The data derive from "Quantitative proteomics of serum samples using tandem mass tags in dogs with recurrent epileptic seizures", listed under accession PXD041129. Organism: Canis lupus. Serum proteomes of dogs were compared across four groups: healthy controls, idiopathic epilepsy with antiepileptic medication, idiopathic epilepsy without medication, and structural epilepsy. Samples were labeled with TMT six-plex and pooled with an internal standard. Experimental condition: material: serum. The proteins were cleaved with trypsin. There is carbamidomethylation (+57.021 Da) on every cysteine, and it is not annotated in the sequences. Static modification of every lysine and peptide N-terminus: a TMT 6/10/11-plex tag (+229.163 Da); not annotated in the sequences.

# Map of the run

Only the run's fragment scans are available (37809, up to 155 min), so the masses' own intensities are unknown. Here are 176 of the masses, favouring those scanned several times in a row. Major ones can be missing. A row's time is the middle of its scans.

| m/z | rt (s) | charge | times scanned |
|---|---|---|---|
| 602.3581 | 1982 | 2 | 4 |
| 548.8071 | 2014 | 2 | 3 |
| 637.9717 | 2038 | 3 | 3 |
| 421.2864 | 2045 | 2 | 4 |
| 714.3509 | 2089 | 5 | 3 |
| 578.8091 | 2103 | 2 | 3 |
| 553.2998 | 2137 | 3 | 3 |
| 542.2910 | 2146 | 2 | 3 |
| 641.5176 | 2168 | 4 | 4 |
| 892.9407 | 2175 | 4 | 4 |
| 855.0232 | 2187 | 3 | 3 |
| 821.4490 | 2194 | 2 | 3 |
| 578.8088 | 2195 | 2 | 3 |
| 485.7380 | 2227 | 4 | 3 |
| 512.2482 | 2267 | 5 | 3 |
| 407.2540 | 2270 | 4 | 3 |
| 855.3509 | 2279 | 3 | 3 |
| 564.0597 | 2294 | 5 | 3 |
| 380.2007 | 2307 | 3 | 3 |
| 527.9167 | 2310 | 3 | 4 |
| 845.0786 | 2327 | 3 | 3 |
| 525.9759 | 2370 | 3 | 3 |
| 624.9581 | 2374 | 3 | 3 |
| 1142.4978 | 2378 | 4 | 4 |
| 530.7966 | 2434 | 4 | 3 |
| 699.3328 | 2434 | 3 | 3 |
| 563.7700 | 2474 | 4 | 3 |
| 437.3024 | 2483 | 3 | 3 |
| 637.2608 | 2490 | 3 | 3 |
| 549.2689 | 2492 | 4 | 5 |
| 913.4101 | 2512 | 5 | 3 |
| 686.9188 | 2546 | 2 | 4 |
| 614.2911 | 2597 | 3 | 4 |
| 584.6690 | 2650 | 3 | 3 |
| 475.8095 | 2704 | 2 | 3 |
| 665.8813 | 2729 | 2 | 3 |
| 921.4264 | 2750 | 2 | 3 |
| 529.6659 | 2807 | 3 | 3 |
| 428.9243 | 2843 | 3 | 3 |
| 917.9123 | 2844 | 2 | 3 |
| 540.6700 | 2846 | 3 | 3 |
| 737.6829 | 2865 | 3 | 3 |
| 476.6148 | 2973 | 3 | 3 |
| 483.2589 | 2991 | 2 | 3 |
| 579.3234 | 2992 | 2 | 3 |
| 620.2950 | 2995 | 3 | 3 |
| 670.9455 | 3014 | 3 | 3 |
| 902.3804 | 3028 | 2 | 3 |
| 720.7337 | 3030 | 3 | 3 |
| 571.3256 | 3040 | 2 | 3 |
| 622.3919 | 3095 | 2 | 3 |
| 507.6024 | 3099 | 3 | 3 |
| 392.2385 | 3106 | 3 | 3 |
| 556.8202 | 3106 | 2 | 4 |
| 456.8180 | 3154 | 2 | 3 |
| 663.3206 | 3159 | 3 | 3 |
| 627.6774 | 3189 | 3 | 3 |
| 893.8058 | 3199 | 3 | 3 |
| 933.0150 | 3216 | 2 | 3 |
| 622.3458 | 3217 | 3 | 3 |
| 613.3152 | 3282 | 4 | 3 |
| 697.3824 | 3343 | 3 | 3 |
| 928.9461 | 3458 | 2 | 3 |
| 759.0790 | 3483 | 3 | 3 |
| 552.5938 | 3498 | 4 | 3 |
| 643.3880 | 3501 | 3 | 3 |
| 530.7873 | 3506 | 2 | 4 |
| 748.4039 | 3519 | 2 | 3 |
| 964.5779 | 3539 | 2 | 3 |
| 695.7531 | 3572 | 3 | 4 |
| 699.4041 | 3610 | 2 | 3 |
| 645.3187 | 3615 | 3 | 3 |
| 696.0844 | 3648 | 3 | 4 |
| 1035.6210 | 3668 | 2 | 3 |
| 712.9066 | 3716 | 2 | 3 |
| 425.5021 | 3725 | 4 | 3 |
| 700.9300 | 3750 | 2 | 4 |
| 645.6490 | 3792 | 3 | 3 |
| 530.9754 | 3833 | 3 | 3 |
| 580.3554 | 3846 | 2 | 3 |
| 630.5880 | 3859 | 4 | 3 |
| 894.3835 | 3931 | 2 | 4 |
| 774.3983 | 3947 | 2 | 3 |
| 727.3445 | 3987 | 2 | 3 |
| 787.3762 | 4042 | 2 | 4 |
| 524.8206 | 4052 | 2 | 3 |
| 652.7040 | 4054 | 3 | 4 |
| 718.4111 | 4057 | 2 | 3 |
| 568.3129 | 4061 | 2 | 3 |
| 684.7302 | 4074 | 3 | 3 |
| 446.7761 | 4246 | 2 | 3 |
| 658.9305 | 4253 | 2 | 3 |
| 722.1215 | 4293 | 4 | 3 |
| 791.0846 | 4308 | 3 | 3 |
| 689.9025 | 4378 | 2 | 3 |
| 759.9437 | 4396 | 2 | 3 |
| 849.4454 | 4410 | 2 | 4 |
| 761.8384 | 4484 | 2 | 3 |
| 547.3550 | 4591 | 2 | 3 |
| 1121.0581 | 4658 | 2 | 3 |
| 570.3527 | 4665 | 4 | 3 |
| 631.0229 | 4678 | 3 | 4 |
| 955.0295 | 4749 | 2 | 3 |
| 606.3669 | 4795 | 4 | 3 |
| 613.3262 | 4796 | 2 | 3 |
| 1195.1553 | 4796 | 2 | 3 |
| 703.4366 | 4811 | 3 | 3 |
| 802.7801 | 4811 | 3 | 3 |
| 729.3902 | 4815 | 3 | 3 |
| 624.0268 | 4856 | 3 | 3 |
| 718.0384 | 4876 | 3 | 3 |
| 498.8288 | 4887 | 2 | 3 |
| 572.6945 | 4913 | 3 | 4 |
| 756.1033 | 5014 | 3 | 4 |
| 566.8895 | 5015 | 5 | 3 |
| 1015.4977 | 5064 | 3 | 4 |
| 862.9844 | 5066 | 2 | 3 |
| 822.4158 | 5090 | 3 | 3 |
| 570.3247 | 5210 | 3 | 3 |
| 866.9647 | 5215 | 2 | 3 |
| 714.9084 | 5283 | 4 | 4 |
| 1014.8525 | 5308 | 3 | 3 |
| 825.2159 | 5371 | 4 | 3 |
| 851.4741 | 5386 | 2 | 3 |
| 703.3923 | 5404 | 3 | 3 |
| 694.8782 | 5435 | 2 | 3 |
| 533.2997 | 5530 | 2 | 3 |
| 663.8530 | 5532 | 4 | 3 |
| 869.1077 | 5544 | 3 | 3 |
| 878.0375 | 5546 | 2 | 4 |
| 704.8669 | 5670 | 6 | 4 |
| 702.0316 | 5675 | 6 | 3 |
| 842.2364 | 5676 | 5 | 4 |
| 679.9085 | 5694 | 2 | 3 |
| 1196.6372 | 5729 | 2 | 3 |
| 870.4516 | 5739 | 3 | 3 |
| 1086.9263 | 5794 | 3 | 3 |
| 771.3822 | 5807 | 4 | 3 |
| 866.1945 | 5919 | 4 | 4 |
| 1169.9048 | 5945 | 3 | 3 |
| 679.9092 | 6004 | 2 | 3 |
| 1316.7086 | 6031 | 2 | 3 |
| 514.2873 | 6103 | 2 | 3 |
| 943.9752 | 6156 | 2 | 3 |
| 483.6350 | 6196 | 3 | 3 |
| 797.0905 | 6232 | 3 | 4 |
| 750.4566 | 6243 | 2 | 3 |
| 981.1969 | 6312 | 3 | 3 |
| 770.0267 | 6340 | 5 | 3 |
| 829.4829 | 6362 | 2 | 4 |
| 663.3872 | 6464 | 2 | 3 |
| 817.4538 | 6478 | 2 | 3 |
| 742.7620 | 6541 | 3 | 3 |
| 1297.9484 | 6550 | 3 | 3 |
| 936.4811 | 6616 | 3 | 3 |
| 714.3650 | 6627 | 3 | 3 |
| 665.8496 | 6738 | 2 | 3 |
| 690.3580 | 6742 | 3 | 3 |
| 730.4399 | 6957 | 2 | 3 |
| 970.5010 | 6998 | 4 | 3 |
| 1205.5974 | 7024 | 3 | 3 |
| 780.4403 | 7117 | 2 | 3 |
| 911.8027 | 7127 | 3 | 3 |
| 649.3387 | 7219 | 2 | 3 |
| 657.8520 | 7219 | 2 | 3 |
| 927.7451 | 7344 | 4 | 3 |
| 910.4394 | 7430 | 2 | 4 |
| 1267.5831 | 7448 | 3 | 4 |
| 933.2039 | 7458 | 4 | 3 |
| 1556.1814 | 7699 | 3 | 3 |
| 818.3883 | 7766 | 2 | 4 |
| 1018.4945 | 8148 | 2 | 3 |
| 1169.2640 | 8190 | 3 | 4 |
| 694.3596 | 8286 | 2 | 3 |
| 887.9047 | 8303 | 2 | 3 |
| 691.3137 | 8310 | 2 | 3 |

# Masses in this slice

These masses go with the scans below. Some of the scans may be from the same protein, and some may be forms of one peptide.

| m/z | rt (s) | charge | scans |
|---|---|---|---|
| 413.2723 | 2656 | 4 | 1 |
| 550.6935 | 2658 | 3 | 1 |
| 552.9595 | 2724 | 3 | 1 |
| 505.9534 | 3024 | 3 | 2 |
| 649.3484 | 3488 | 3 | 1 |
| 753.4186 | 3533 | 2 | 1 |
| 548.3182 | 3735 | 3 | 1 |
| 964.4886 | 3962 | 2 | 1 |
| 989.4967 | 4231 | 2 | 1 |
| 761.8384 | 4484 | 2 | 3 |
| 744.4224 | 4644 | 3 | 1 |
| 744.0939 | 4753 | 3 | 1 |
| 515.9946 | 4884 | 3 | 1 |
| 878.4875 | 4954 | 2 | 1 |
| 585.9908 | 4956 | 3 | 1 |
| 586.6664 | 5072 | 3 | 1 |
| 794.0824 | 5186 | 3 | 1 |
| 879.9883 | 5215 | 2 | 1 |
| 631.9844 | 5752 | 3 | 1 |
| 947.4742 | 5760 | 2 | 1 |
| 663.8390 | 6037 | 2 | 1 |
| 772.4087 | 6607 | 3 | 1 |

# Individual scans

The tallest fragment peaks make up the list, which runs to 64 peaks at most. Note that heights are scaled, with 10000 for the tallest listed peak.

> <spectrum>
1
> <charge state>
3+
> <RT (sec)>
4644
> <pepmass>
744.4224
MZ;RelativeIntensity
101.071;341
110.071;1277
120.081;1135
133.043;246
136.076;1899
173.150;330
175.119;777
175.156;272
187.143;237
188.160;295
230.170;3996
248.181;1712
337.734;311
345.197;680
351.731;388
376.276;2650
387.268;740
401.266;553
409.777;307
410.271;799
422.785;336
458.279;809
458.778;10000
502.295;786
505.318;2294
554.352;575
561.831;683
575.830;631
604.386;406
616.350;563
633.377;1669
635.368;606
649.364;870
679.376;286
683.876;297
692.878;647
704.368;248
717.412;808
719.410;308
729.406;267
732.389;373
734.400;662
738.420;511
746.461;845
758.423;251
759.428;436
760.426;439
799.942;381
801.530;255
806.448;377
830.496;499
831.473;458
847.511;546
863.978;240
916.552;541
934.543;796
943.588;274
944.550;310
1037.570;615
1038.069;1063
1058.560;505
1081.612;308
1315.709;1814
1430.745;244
Ions assigned:
376.276  y1
505.318  y2
633.377  y3
746.461  y4
847.511  y5
934.543  y6
1081.612  y7
1315.709  y9
1430.745  y10
345.197  b1
351.731  b2^2
801.530  b3
401.266  b3^2
916.552  b4
458.778  b4^2
502.295  b5^2
575.830  b6^2
649.364  b7^2
692.878  b8^2
799.942  b10^2
863.978  b11^2
616.350  y3-NH3
683.876  b8-H2O^2
734.400  b9-H2O^2
738.420  precursor-H2O^3
101.071  imm Q
120.081  imm F
230.170  tag ion
Plausible peptides:
  DKVN[Deamidated]SFFSTLQEK	firm, 99%

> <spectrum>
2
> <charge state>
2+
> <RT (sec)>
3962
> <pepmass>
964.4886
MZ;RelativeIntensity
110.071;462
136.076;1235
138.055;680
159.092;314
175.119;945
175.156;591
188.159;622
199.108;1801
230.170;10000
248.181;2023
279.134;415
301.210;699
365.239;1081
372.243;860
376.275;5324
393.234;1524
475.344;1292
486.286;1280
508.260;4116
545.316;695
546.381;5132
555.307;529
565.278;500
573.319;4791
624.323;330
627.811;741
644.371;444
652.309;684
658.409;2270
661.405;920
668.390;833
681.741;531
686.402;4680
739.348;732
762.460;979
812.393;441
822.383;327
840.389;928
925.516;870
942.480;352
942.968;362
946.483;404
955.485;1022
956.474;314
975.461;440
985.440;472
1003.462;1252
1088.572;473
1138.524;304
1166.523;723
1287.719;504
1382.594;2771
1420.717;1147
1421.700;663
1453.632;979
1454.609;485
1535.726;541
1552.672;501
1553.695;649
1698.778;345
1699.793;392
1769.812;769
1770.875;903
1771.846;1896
Ions assigned:
376.275  y1
475.344  y2
546.381  y3
661.405  y4
762.460  y5
925.516  y6
1088.572  y7
1420.717  y11
1535.726  y12
393.234  b1
508.260  b2
565.278  b3
652.309  b4
739.348  b5
840.389  b6
1003.462  b7
1166.523  b8
1382.594  b10
1453.632  b11
1552.672  b12
644.371  y4-NH3
822.383  b6-H2O
985.440  b7-H2O
365.239  a1
624.323  a4
812.393  a6
975.461  a7
1138.524  a8
955.485  precursor-H2O^2
136.076  imm Y
230.170  tag ion
Plausible peptides:
  YDGSSTYYTDAVK	firm, 99%

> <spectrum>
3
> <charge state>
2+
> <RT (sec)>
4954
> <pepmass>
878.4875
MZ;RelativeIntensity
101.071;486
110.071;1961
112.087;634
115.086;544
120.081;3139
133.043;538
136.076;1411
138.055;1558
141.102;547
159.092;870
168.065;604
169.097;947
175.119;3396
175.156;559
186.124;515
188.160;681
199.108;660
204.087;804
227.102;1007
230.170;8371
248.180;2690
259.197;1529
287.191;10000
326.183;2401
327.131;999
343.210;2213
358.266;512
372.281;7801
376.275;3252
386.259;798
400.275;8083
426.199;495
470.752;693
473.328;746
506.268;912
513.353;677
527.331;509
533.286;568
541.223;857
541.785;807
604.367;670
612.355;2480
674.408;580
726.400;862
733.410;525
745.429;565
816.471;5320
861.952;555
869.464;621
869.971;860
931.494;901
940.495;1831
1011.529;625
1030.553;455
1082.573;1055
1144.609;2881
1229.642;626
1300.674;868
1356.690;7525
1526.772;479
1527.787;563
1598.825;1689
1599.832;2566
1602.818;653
Ions assigned:
175.119  y1
343.210  y3
527.331  y5
745.429  y7
816.471  y8
931.494  y9
1144.609  y11
1356.690  y13
287.191  b1
400.275  b2
612.355  b4
726.400  b5
940.495  b7
1011.529  b8
1082.573  b9
1229.642  b10
1300.674  b11
326.183  y3-NH3
259.197  a1
372.281  a2
869.971  precursor-NH3^2
141.102  int. PA-CO
169.097  int. PA
327.131  int. PDN
426.199  int. PDNV
541.223  int. PDNVD
112.087  imm R-NH3
120.081  imm F
230.170  tag ion
Plausible peptides:
  GIPDNVDAAFALPAR	firm, 99%

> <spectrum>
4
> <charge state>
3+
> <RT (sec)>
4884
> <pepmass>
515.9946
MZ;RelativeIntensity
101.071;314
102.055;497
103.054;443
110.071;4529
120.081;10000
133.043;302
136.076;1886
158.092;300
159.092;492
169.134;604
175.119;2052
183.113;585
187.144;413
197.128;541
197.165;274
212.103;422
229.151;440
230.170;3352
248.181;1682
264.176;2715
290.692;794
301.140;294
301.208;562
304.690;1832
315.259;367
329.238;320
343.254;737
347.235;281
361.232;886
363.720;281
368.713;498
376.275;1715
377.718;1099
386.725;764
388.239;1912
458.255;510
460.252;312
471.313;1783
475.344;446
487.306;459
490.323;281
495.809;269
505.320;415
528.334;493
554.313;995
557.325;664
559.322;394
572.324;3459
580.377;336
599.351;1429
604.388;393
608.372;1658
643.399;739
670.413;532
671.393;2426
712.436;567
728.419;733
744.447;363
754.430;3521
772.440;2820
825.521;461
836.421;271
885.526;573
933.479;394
Ions assigned:
175.119  y1
599.351  y5
712.436  y6
825.521  y7
343.254  b1
471.313  b2
608.372  b3
304.690  b3^2
361.232  b4^2
158.092  y1-NH3
315.259  a1
580.377  a3
101.071  imm Q
110.071  imm H
230.170  tag ion
Plausible peptides:
  LQHLILPVLDR	firm, 99%

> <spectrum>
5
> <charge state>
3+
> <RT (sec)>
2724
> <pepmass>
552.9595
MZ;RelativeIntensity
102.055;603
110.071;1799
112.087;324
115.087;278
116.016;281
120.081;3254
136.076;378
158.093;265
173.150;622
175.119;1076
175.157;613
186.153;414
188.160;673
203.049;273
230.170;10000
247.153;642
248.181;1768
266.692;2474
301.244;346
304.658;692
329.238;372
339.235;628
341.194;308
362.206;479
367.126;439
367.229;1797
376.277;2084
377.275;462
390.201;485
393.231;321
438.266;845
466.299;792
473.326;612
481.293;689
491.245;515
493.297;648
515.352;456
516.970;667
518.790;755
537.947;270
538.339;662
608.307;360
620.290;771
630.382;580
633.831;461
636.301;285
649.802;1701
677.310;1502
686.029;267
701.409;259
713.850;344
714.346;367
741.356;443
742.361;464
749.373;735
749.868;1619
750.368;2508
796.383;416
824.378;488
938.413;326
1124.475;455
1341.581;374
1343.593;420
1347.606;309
Ions assigned:
376.277  y1
266.692  y2^2
518.790  y7^2
633.831  y9^2
390.201  b1
491.245  b2
620.290  b3
677.310  b4
824.378  b5
938.413  b6
1124.475  b8
515.352  y2-NH3
630.382  y3-NH3
701.409  y4-NH3
362.206  a1
796.383  a5
102.055  imm E
112.087  imm R-NH3
120.081  imm F
230.170  tag ion
Plausible peptides:
  CTEGFNADRK via the M+1 peak	firm, 99%

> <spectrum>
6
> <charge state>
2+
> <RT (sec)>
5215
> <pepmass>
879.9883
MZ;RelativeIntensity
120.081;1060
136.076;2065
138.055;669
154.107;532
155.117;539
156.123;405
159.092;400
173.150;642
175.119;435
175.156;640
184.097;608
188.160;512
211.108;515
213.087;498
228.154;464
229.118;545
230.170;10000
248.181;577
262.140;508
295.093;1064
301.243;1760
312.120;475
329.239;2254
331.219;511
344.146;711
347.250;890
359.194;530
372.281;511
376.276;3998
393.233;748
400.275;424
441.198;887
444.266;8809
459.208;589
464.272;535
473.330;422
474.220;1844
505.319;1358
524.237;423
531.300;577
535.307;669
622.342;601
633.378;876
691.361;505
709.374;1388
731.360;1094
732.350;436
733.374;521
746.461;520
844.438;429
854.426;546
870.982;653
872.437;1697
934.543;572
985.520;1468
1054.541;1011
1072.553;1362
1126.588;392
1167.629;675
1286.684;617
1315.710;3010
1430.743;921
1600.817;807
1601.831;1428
Against scan 1, this peptide measures about 472.28 Da lighter. Recurring here: that scan's y1, y2, y3, y4, y6, y9 and y10. Moved by the same mass: scan 1's b3 to 329.239 (b1 here), b4 to 444.266 (b2 here).
Ions assigned:
376.276  y1
505.319  y2
633.378  y3
746.461  y4
934.543  y6
1315.710  y9
1430.743  y10
329.239  b1
444.266  b2
531.300  b3
301.243  a1
870.982  precursor-H2O^2
120.081  imm F
230.170  tag ion
Plausible peptides:
  VN[Deamidated]SFFSTLQEK	firm, 99%

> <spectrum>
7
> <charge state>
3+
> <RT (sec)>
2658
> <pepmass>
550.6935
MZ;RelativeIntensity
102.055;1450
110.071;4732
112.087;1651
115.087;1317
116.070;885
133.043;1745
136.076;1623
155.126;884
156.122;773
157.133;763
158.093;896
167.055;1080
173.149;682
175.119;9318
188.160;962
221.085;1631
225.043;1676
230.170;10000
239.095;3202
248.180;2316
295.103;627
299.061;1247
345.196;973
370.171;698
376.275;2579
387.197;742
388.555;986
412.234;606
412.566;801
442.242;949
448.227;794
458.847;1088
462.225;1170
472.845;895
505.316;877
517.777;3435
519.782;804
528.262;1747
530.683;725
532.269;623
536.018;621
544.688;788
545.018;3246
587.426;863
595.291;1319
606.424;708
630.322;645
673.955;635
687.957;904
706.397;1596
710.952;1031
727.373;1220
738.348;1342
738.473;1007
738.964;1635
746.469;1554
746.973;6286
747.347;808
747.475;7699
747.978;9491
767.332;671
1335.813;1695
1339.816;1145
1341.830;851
Ions assigned:
175.119  y1
587.426  b1
472.845  b2^2
606.424  b5^2
687.957  b6^2
738.473  b7^2
158.093  y1-NH3
544.688  precursor-H2O^3
545.018  precursor-NH3^3
112.087  imm R-NH3
136.076  imm Y
230.170  tag ion
Plausible peptides:
  KKPGIYTR	fair, 75%
  anything else	speculative, 25%

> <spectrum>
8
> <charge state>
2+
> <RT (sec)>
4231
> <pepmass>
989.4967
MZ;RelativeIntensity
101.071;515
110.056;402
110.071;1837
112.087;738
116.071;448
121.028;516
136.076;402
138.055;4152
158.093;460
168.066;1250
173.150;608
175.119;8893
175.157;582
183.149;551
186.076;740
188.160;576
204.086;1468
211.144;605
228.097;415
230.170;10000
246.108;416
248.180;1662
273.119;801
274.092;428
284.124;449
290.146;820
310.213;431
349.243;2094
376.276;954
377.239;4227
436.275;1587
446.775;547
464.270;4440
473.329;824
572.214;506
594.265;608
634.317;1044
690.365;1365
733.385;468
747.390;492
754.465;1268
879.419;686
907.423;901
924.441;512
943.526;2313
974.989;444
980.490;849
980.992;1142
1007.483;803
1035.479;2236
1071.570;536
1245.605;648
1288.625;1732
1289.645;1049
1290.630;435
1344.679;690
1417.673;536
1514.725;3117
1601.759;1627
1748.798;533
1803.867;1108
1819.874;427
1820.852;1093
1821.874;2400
Ions assigned:
175.119  y1
290.146  y2
634.317  y6
733.385  y7
943.526  y9
1071.570  y10
1288.625  y12
1417.673  y13
1514.725  y14
1601.759  y15
377.239  b1
464.270  b2
690.365  b4
747.390  b5
907.423  b6
1035.479  b7
1245.605  b9
1344.679  b10
1803.867  b15
158.093  y1-NH3
273.119  y2-NH3
349.243  a1
436.275  a2
879.419  a6
1007.483  a7
980.490  precursor-H2O^2
980.992  precursor-NH3^2
183.149  int. PL-CO
211.144  int. PL
228.097  int. SSA-H2O
246.108  int. SSA
284.124  int. PEG
310.213  int. PLV
572.214  int. PEGCQ
101.071  imm Q
112.087  imm R-NH3
230.170  tag ion
Plausible peptides:
  FSPEGCQPLVSSAVDR	firm, 99%

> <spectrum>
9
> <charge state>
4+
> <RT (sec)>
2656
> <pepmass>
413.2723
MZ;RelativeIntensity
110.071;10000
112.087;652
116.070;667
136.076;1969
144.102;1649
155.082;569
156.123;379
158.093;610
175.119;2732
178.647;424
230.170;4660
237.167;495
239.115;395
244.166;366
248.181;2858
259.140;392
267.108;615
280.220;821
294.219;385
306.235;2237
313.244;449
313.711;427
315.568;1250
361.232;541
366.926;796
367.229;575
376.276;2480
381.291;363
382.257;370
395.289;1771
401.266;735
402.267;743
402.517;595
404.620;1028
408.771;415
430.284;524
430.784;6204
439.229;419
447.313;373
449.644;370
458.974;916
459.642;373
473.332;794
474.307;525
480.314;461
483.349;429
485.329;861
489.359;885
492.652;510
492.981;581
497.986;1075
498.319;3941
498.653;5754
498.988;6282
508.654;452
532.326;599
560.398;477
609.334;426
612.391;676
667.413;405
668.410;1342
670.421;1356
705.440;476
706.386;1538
Ions assigned:
175.119  y1
439.229  y3
609.334  y5
706.386  y6
532.326  y7^2
294.219  b1^2
315.568  b2^3
366.926  b4^3
404.620  b5^3
458.974  b6^3
492.652  b7^3
158.093  y1-NH3
259.140  y2-NH3
408.771  precursor-H2O^4
112.087  imm R-NH3
136.076  imm Y
230.170  tag ion
Plausible peptides:
  KKPGIYTR	good, 90%

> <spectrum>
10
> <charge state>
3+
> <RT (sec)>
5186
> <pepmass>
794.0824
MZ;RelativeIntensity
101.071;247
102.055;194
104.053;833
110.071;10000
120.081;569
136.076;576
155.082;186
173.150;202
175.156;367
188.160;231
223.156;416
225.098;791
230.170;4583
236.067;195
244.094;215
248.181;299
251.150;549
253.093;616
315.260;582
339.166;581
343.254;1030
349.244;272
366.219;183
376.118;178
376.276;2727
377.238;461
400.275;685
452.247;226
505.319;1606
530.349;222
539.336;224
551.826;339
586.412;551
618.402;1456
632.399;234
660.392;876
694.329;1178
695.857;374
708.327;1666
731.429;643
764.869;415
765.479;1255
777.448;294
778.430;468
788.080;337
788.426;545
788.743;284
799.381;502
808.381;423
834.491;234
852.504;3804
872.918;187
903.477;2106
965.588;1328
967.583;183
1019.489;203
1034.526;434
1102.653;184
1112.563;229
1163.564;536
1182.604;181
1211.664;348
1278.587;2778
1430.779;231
Ions assigned:
376.276  y1
505.319  y2
618.402  y3
852.504  y5
965.588  y6
1102.653  y7
551.826  y7^2
1019.489  y16^2
343.254  b1
400.275  b2
660.392  b4
731.429  b5
903.477  b7
1034.526  b8
1163.564  b9
1278.587  b10
708.327  b11^2
764.869  b12^2
808.381  b13^2
834.491  y5-H2O
799.381  b13-H2O^2
872.918  b14-H2O^2
315.260  a1
632.399  a4
788.080  precursor-H2O^3
155.082  int. GP
223.156  int. HL-CO
225.098  int. DH-CO
244.094  int. AGD
251.150  int. HL
253.093  int. DH
376.118  int. DME
102.055  imm E
104.053  imm M
110.071  imm H
120.081  imm F
136.076  imm Y
230.170  tag ion
Plausible peptides:
  LGPYAGDMEDHLSFLEK	firm, 99%

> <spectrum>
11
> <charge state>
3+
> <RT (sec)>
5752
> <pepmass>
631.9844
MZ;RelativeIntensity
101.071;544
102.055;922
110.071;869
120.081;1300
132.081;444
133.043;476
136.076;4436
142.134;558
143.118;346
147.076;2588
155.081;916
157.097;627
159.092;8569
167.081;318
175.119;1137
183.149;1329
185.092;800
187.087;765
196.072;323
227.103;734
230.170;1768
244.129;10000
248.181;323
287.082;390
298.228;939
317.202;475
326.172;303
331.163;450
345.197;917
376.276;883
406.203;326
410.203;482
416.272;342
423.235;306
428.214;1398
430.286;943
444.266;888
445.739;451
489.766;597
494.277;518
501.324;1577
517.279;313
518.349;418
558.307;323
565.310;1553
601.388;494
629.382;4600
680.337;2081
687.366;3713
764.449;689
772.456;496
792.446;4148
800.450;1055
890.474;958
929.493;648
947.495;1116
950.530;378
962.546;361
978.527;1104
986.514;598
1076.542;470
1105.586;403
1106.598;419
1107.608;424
Ions assigned:
147.076  y1
244.129  y2
331.163  y3
428.214  y4
317.202  b1
430.286  b2
501.324  b3
629.382  b4
792.446  b5
978.527  b6
227.103  y2-NH3
410.203  y4-H2O
601.388  a4
764.449  a5
950.530  a6
157.097  int. PS-CO
167.081  int. PS-H2O
185.092  int. PS
101.071  imm Q
133.043  imm C(cam)
136.076  imm Y
159.092  imm W
230.170  tag ion
Plausible peptides:
  SIAQYWLGCSAPSPQ	firm, 99%

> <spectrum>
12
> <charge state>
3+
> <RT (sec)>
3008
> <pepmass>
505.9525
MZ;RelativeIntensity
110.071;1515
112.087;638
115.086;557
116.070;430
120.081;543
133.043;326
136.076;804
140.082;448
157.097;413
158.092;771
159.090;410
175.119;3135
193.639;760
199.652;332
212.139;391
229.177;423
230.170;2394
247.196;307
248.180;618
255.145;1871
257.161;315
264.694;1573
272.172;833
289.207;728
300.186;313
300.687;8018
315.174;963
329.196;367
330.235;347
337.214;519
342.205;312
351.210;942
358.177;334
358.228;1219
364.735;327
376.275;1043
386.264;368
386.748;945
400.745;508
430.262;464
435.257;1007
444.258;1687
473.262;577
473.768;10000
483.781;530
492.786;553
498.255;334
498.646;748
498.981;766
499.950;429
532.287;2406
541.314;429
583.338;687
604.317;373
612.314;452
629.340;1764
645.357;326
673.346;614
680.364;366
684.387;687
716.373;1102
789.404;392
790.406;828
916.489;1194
Ions assigned:
175.119  y1
272.172  y2
532.287  y4
629.340  y5
315.174  y5^2
716.373  y6
916.489  y8
193.639  b1^2
300.687  b3^2
351.210  b4^2
400.745  b5^2
444.258  b6^2
492.786  b7^2
541.314  b8^2
158.092  y1-NH3
255.145  y2-NH3
612.314  y5-NH3
583.338  b3-NH3
684.387  b4-NH3
342.205  b4-H2O^2
435.257  b6-H2O^2
483.781  b7-H2O^2
499.950  precursor-H2O^3
358.177  int. PPY
112.087  imm R-NH3
136.076  imm Y
230.170  tag ion
Plausible peptides:
  RVDTVSPPYPR	firm, 99%

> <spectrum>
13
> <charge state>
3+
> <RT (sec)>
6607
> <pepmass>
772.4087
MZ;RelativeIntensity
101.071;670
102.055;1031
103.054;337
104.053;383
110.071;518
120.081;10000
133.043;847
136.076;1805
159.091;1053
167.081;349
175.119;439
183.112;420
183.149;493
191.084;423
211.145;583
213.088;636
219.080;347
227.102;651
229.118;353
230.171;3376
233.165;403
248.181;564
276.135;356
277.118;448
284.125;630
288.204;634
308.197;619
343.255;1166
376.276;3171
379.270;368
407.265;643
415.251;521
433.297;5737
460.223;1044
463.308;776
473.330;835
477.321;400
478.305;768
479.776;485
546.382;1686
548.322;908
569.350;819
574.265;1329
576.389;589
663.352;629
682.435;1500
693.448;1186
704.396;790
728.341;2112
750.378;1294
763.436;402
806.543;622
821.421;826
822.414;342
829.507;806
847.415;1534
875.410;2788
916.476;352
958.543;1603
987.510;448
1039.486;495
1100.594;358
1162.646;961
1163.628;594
Ions assigned: none
Plausible peptides: no confident match

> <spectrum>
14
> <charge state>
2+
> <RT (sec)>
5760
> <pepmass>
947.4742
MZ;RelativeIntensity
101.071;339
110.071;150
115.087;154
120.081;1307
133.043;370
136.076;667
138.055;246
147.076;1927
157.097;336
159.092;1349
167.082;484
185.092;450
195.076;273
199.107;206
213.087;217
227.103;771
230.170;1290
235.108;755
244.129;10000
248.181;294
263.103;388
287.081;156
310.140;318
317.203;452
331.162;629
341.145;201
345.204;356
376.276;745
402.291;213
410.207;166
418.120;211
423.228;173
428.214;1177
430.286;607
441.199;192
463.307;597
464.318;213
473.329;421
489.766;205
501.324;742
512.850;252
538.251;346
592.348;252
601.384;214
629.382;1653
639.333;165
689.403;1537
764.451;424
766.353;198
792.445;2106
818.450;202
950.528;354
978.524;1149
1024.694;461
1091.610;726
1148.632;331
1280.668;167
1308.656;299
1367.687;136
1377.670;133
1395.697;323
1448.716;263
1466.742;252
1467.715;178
The same neutral mass as scan 11, in a different charge state and at about the same time. The peaks in common include that scan's b3, b4, b5, b6, y1, y2, y3 and y4.
Ions assigned:
147.076  y1
244.129  y2
331.162  y3
428.214  y4
317.203  b1
430.286  b2
501.324  b3
629.382  b4
792.445  b5
978.524  b6
1091.610  b7
1148.632  b8
1308.656  b9
1395.697  b10
1466.742  b11
227.103  y2-NH3
410.207  y4-H2O
1448.716  b11-H2O
402.291  a2
473.329  a3
601.384  a4
764.451  a5
950.528  a6
1280.668  a9
157.097  int. PS-CO
167.082  int. PS-H2O
185.092  int. PS
101.071  imm Q
133.043  imm C(cam)
136.076  imm Y
159.092  imm W
230.170  tag ion
Plausible peptides:
  SIAQYWLGCSAPSPQ	firm, 99%

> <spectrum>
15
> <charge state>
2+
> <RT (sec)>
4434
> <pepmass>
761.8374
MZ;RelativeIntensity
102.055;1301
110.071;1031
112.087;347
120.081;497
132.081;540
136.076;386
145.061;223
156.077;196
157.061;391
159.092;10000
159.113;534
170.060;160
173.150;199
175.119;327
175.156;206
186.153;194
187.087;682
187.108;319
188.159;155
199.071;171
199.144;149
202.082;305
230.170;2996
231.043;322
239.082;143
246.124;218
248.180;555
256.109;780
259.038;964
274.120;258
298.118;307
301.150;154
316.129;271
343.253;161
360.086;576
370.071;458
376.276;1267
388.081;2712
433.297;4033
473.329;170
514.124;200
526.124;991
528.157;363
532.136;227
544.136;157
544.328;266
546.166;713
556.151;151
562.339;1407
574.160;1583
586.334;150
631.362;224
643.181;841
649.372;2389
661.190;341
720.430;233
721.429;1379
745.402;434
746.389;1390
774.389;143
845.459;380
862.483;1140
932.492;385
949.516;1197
Ions assigned: none
Plausible peptides: not identified

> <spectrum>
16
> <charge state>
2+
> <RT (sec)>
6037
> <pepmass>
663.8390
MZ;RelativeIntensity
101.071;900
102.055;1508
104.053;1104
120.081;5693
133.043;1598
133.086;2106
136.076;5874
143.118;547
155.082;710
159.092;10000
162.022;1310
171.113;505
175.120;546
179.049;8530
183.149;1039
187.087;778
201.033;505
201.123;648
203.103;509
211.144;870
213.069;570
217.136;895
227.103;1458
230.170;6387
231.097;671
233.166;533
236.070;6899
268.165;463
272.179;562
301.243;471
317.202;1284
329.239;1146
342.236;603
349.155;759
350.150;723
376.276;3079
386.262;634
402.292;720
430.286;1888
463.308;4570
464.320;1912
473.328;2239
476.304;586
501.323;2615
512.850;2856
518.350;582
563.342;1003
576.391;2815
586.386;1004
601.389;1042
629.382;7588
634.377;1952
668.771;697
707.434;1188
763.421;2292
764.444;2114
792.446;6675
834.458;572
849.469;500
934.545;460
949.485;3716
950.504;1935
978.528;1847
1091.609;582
Against scan 11, the neutral mass is about 567.27 Da lighter. The peaks in common include that scan's b1, b2, b3, b4, b5 and b6.
Ions assigned:
179.049  y1
236.070  y2
349.155  y3
317.202  b1
430.286  b2
501.323  b3
629.382  b4
792.446  b5
978.528  b6
1091.609  b7
402.292  a2
473.328  a3
601.389  a4
143.118  int. LG-CO
171.113  int. LG
350.150  int. YW
101.071  imm Q
133.043  imm C(cam)
136.076  imm Y
159.092  imm W
230.170  tag ion
Plausible peptides:
  SIAQYWLGC	firm, 99%

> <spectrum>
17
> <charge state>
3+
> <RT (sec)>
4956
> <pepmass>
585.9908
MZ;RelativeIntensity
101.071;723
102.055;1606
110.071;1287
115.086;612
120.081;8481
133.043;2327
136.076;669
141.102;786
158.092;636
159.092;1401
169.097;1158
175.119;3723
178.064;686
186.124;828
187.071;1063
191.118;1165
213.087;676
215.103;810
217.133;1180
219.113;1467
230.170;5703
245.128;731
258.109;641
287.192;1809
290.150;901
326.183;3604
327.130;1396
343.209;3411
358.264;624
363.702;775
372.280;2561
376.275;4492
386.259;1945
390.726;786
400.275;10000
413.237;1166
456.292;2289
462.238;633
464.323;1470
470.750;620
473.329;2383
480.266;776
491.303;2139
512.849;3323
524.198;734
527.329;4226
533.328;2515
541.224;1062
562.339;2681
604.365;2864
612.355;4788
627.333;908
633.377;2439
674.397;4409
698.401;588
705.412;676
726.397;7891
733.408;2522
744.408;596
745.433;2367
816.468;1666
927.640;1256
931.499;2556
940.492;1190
Same neutral mass as scan 3, at another charge and at about the same time. Recurring here: scan 3's b5, b7, y1, y3, y5, y7, y8 and y9.
Ions assigned:
175.119  y1
343.209  y3
456.292  y4
527.329  y5
674.397  y6
745.433  y7
816.468  y8
931.499  y9
287.192  b1
400.275  b2
612.355  b4
726.397  b5
940.492  b7
158.092  y1-NH3
326.183  y3-NH3
372.280  a2
698.401  a5
141.102  int. PA-CO
169.097  int. PA
187.071  int. DA
191.118  int. AF-CO
213.087  int. PD
215.103  int. VD
219.113  int. AF
258.109  int. DAA
290.150  int. AAF
327.130  int. PDN
541.224  int. PDNVD
120.081  imm F
230.170  tag ion
Plausible peptides:
  GIPDNVDAAFALPAR	firm, 99%

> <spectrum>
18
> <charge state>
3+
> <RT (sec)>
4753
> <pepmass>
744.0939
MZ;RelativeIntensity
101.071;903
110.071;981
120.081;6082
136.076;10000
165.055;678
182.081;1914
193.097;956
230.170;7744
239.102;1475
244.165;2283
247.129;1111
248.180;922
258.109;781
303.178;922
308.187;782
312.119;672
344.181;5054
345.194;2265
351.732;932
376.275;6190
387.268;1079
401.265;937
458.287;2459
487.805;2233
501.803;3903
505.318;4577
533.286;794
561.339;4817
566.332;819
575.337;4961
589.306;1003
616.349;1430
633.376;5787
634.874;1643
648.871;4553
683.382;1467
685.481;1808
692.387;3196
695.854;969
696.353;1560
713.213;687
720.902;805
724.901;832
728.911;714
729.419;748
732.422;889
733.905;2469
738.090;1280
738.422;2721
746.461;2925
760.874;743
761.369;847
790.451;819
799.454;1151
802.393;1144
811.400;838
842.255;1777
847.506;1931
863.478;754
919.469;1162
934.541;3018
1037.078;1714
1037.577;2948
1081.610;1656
Compared with scan 1, the neutral mass is about 0.99 Da lighter. Recurring here: scan 1's b3^2, y1, y2, y3, y4, y5, y6 and y7. Shifted by that mass, divided by the ion's charge: scan 1's b4^2 to 458.287, b5^2 to 501.803, b6^2 to 575.337, b7^2 to 648.871, b8^2 to 692.387.
Ions assigned:
376.275  y1
505.318  y2
633.376  y3
746.461  y4
847.506  y5
934.541  y6
1081.610  y7
345.194  b1
351.732  b2^2
401.265  b3^2
458.287  b4^2
501.803  b5^2
575.337  b6^2
648.871  b7^2
692.387  b8^2
799.454  b10^2
863.478  b11^2
616.349  y3-NH3
308.187  y3-H2O^2
566.332  b6-H2O^2
683.382  b8-H2O^2
733.905  b9-H2O^2
790.451  b10-H2O^2
738.090  precursor-H2O^3
738.422  precursor-NH3^3
258.109  int. QE
101.071  imm Q
120.081  imm F
230.170  tag ion
Plausible peptides:
  DKVNSFFSTLQEK	firm, 99%

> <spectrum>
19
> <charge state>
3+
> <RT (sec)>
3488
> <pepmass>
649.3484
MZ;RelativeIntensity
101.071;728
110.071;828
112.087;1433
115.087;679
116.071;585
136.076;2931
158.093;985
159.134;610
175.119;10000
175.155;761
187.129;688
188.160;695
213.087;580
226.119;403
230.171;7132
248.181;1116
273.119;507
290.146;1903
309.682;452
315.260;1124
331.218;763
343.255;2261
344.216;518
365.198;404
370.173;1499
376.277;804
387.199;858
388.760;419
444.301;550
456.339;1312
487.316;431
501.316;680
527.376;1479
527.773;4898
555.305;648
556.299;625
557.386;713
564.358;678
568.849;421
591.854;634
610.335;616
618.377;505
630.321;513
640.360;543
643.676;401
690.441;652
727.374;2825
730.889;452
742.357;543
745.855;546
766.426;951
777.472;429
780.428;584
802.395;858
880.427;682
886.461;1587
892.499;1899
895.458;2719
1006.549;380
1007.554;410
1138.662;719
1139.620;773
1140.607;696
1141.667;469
Ions assigned:
175.119  y1
290.146  y2
387.199  y3
630.321  y6
727.374  y7
527.773  y10^2
745.855  y14^2
802.395  y15^2
343.255  b1
456.339  b2
527.376  b3
690.441  b4
777.472  b5
892.499  b6
610.335  b9^2
730.889  b12^2
780.428  b13^2
886.461  b15^2
158.093  y1-NH3
273.119  y2-NH3
370.173  y3-NH3
315.260  a1
643.676  precursor-NH3^3
213.087  int. PD
112.087  imm R-NH3
136.076  imm Y
230.171  tag ion
Plausible peptides:
  LLAYSDGNRPSGVPDR	fair, 75%
  anything else	speculative, 25%

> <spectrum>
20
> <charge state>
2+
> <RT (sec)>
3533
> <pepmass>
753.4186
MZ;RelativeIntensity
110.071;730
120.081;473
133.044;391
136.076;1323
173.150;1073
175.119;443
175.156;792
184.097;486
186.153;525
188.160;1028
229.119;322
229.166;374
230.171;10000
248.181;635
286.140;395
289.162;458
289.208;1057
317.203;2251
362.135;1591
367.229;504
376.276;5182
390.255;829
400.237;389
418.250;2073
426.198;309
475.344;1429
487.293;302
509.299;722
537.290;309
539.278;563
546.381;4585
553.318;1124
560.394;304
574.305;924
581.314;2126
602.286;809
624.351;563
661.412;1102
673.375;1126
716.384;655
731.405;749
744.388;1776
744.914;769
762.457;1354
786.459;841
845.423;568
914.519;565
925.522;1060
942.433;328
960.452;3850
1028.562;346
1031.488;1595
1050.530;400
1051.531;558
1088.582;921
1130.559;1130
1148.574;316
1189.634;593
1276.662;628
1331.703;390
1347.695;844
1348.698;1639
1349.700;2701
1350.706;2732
Relative to scan 2, this peptide measures about 422.14 Da lighter. The peaks in common include that scan's y1, y2, y3, y4, y5, y6 and y7. Shifted by that mass: scan 2's b5 to 317.203 (b1 here), b6 to 418.250 (b2 here), b7 to 581.314 (b3 here), b10 to 960.452 (b6 here), b11 to 1031.488 (b7 here).
Ions assigned:
376.276  y1
475.344  y2
546.381  y3
661.412  y4
762.457  y5
925.522  y6
1088.582  y7
1189.634  y8
317.203  b1
418.250  b2
581.314  b3
845.423  b5
960.452  b6
1031.488  b7
1130.559  b8
400.237  b2-H2O
289.208  a1
390.255  a2
553.318  a3
286.140  int. DAV
136.076  imm Y
230.171  tag ion
Plausible peptides:
  STYYTDAVK	firm, 99%

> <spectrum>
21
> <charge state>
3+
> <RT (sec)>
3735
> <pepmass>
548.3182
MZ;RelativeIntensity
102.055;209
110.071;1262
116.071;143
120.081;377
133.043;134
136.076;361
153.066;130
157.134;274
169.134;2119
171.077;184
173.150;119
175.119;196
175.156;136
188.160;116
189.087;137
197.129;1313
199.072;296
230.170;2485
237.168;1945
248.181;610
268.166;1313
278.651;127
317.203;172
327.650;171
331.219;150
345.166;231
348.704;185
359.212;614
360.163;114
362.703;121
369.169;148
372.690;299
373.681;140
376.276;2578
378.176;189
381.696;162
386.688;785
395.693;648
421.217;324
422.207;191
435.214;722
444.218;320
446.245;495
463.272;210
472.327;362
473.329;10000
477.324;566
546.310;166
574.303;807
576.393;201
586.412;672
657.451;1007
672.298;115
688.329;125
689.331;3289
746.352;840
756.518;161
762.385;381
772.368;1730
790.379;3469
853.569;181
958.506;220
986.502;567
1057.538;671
Ions assigned:
376.276  y1
473.329  y2
237.168  y2^2
586.412  y3
657.451  y4
756.518  y5
853.569  y6
359.212  b1
446.245  b2
574.303  b3
689.331  b4
790.379  b5
986.502  b7
1057.538  b8
672.298  b4-NH3
772.368  b5-H2O
331.219  a1
546.310  a3
762.385  a5
958.506  a7
169.134  int. PV-CO
197.129  int. PV
268.166  int. PVA
102.055  imm E
230.170  tag ion
Plausible peptides:
  ESQDTPVALPK	firm, 99%

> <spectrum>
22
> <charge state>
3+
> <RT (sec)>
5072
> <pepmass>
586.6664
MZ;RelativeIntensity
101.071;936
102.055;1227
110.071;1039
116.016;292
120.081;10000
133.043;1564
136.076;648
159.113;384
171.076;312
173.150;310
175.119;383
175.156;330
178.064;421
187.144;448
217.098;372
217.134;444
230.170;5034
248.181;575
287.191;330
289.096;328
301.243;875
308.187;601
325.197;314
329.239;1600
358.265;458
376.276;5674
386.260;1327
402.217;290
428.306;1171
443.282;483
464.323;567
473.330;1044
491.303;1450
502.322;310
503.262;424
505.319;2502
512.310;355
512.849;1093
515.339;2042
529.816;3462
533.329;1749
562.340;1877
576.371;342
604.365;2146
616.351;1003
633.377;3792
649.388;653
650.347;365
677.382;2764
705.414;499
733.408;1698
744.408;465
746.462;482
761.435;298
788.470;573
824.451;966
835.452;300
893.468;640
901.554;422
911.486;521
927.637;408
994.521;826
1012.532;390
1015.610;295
Against scan 6, the neutral mass is about 0.98 Da lighter. The peaks in common include scan 6's b1, y1, y2, y3 and y4. Moved by the same mass: scan 6's b2 to 443.282.
Ions assigned:
376.276  y1
505.319  y2
633.377  y3
746.462  y4
329.239  b1
443.282  b2
677.382  b4
824.451  b5
911.486  b6
1012.532  b7
358.265  y1-H2O
616.351  y3-NH3
308.187  y3-H2O^2
893.468  b6-H2O
994.521  b7-H2O
301.243  a1
502.322  a3
649.388  a4
101.071  imm Q
102.055  imm E
120.081  imm F
230.170  tag ion
Plausible peptides:
  VNSFFSTLQEK	firm, 99%

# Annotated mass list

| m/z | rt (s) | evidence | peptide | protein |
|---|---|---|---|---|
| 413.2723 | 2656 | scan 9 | KKPGIYTR | CFD |
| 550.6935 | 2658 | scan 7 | KKPGIYTR (uncertain) | CFD, if the peptide is right |
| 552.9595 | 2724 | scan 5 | CTEGFNADRK via the M+1 peak | VTN |
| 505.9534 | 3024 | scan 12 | RVDTVSPPYPR | VTN |
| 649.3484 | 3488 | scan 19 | LLAYSDGNRPSGVPDR (uncertain) | - |
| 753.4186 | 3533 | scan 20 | STYYTDAVK | Ig-like domain-containing protein (A0A8C0S965) |
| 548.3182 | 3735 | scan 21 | ESQDTPVALPK | APOA4 |
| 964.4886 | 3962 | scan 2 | YDGSSTYYTDAVK | Ig-like domain-containing protein (A0A8C0S965) |
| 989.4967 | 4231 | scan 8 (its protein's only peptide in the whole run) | FSPEGCQPLVSSAVDR | TREM2 (rests on one peptide) |
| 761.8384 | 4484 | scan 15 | unlabelled | - |
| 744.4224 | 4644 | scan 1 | DKVN[Deamidated]SFFSTLQEK | APOA4 |
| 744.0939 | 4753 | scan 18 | DKVNSFFSTLQEK | APOA4 |
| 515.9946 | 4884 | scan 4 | LQHLILPVLDR | CFD |
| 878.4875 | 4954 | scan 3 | GIPDNVDAAFALPAR | VTN |
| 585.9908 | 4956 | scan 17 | GIPDNVDAAFALPAR | VTN |
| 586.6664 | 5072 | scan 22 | VNSFFSTLQEK | APOA4 |
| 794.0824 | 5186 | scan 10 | LGPYAGDMEDHLSFLEK | APOA4 |
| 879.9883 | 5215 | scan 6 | VN[Deamidated]SFFSTLQEK | APOA4 |
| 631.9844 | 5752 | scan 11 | SIAQYWLGCSAPSPQ | VTN |
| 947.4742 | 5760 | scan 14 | SIAQYWLGCSAPSPQ | VTN |
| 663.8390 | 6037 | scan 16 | SIAQYWLGC | VTN |
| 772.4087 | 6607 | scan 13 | unlabelled | - |

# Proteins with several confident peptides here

- Scans 1, 6, 10, 18, 21 and 22: 4 peptides of Apolipoprotein A-IV (APOA4, E2RE76). These scans cover residues 323-339 and 343-366 of its 378 residues.
- Scans 2 and 20: 2 peptides of Ig-like domain-containing protein (A0A8C0S965). These scans cover residues 72-84 of its 133 residues.
- Scans 3, 5, 11, 12, 14, 16 and 17: 5 peptides of Vitronectin (VTN, A0A8C0T6T8). These scans cover residues 28-37, 242-256 and 445-470 of its 470 residues.
- Scans 4 and 9: 2 peptides of Complement factor D (CFD, A0A8C0S7R6). These scans cover residues 328-338 and 395-402 of its 420 residues. Scan 7 may belong here too.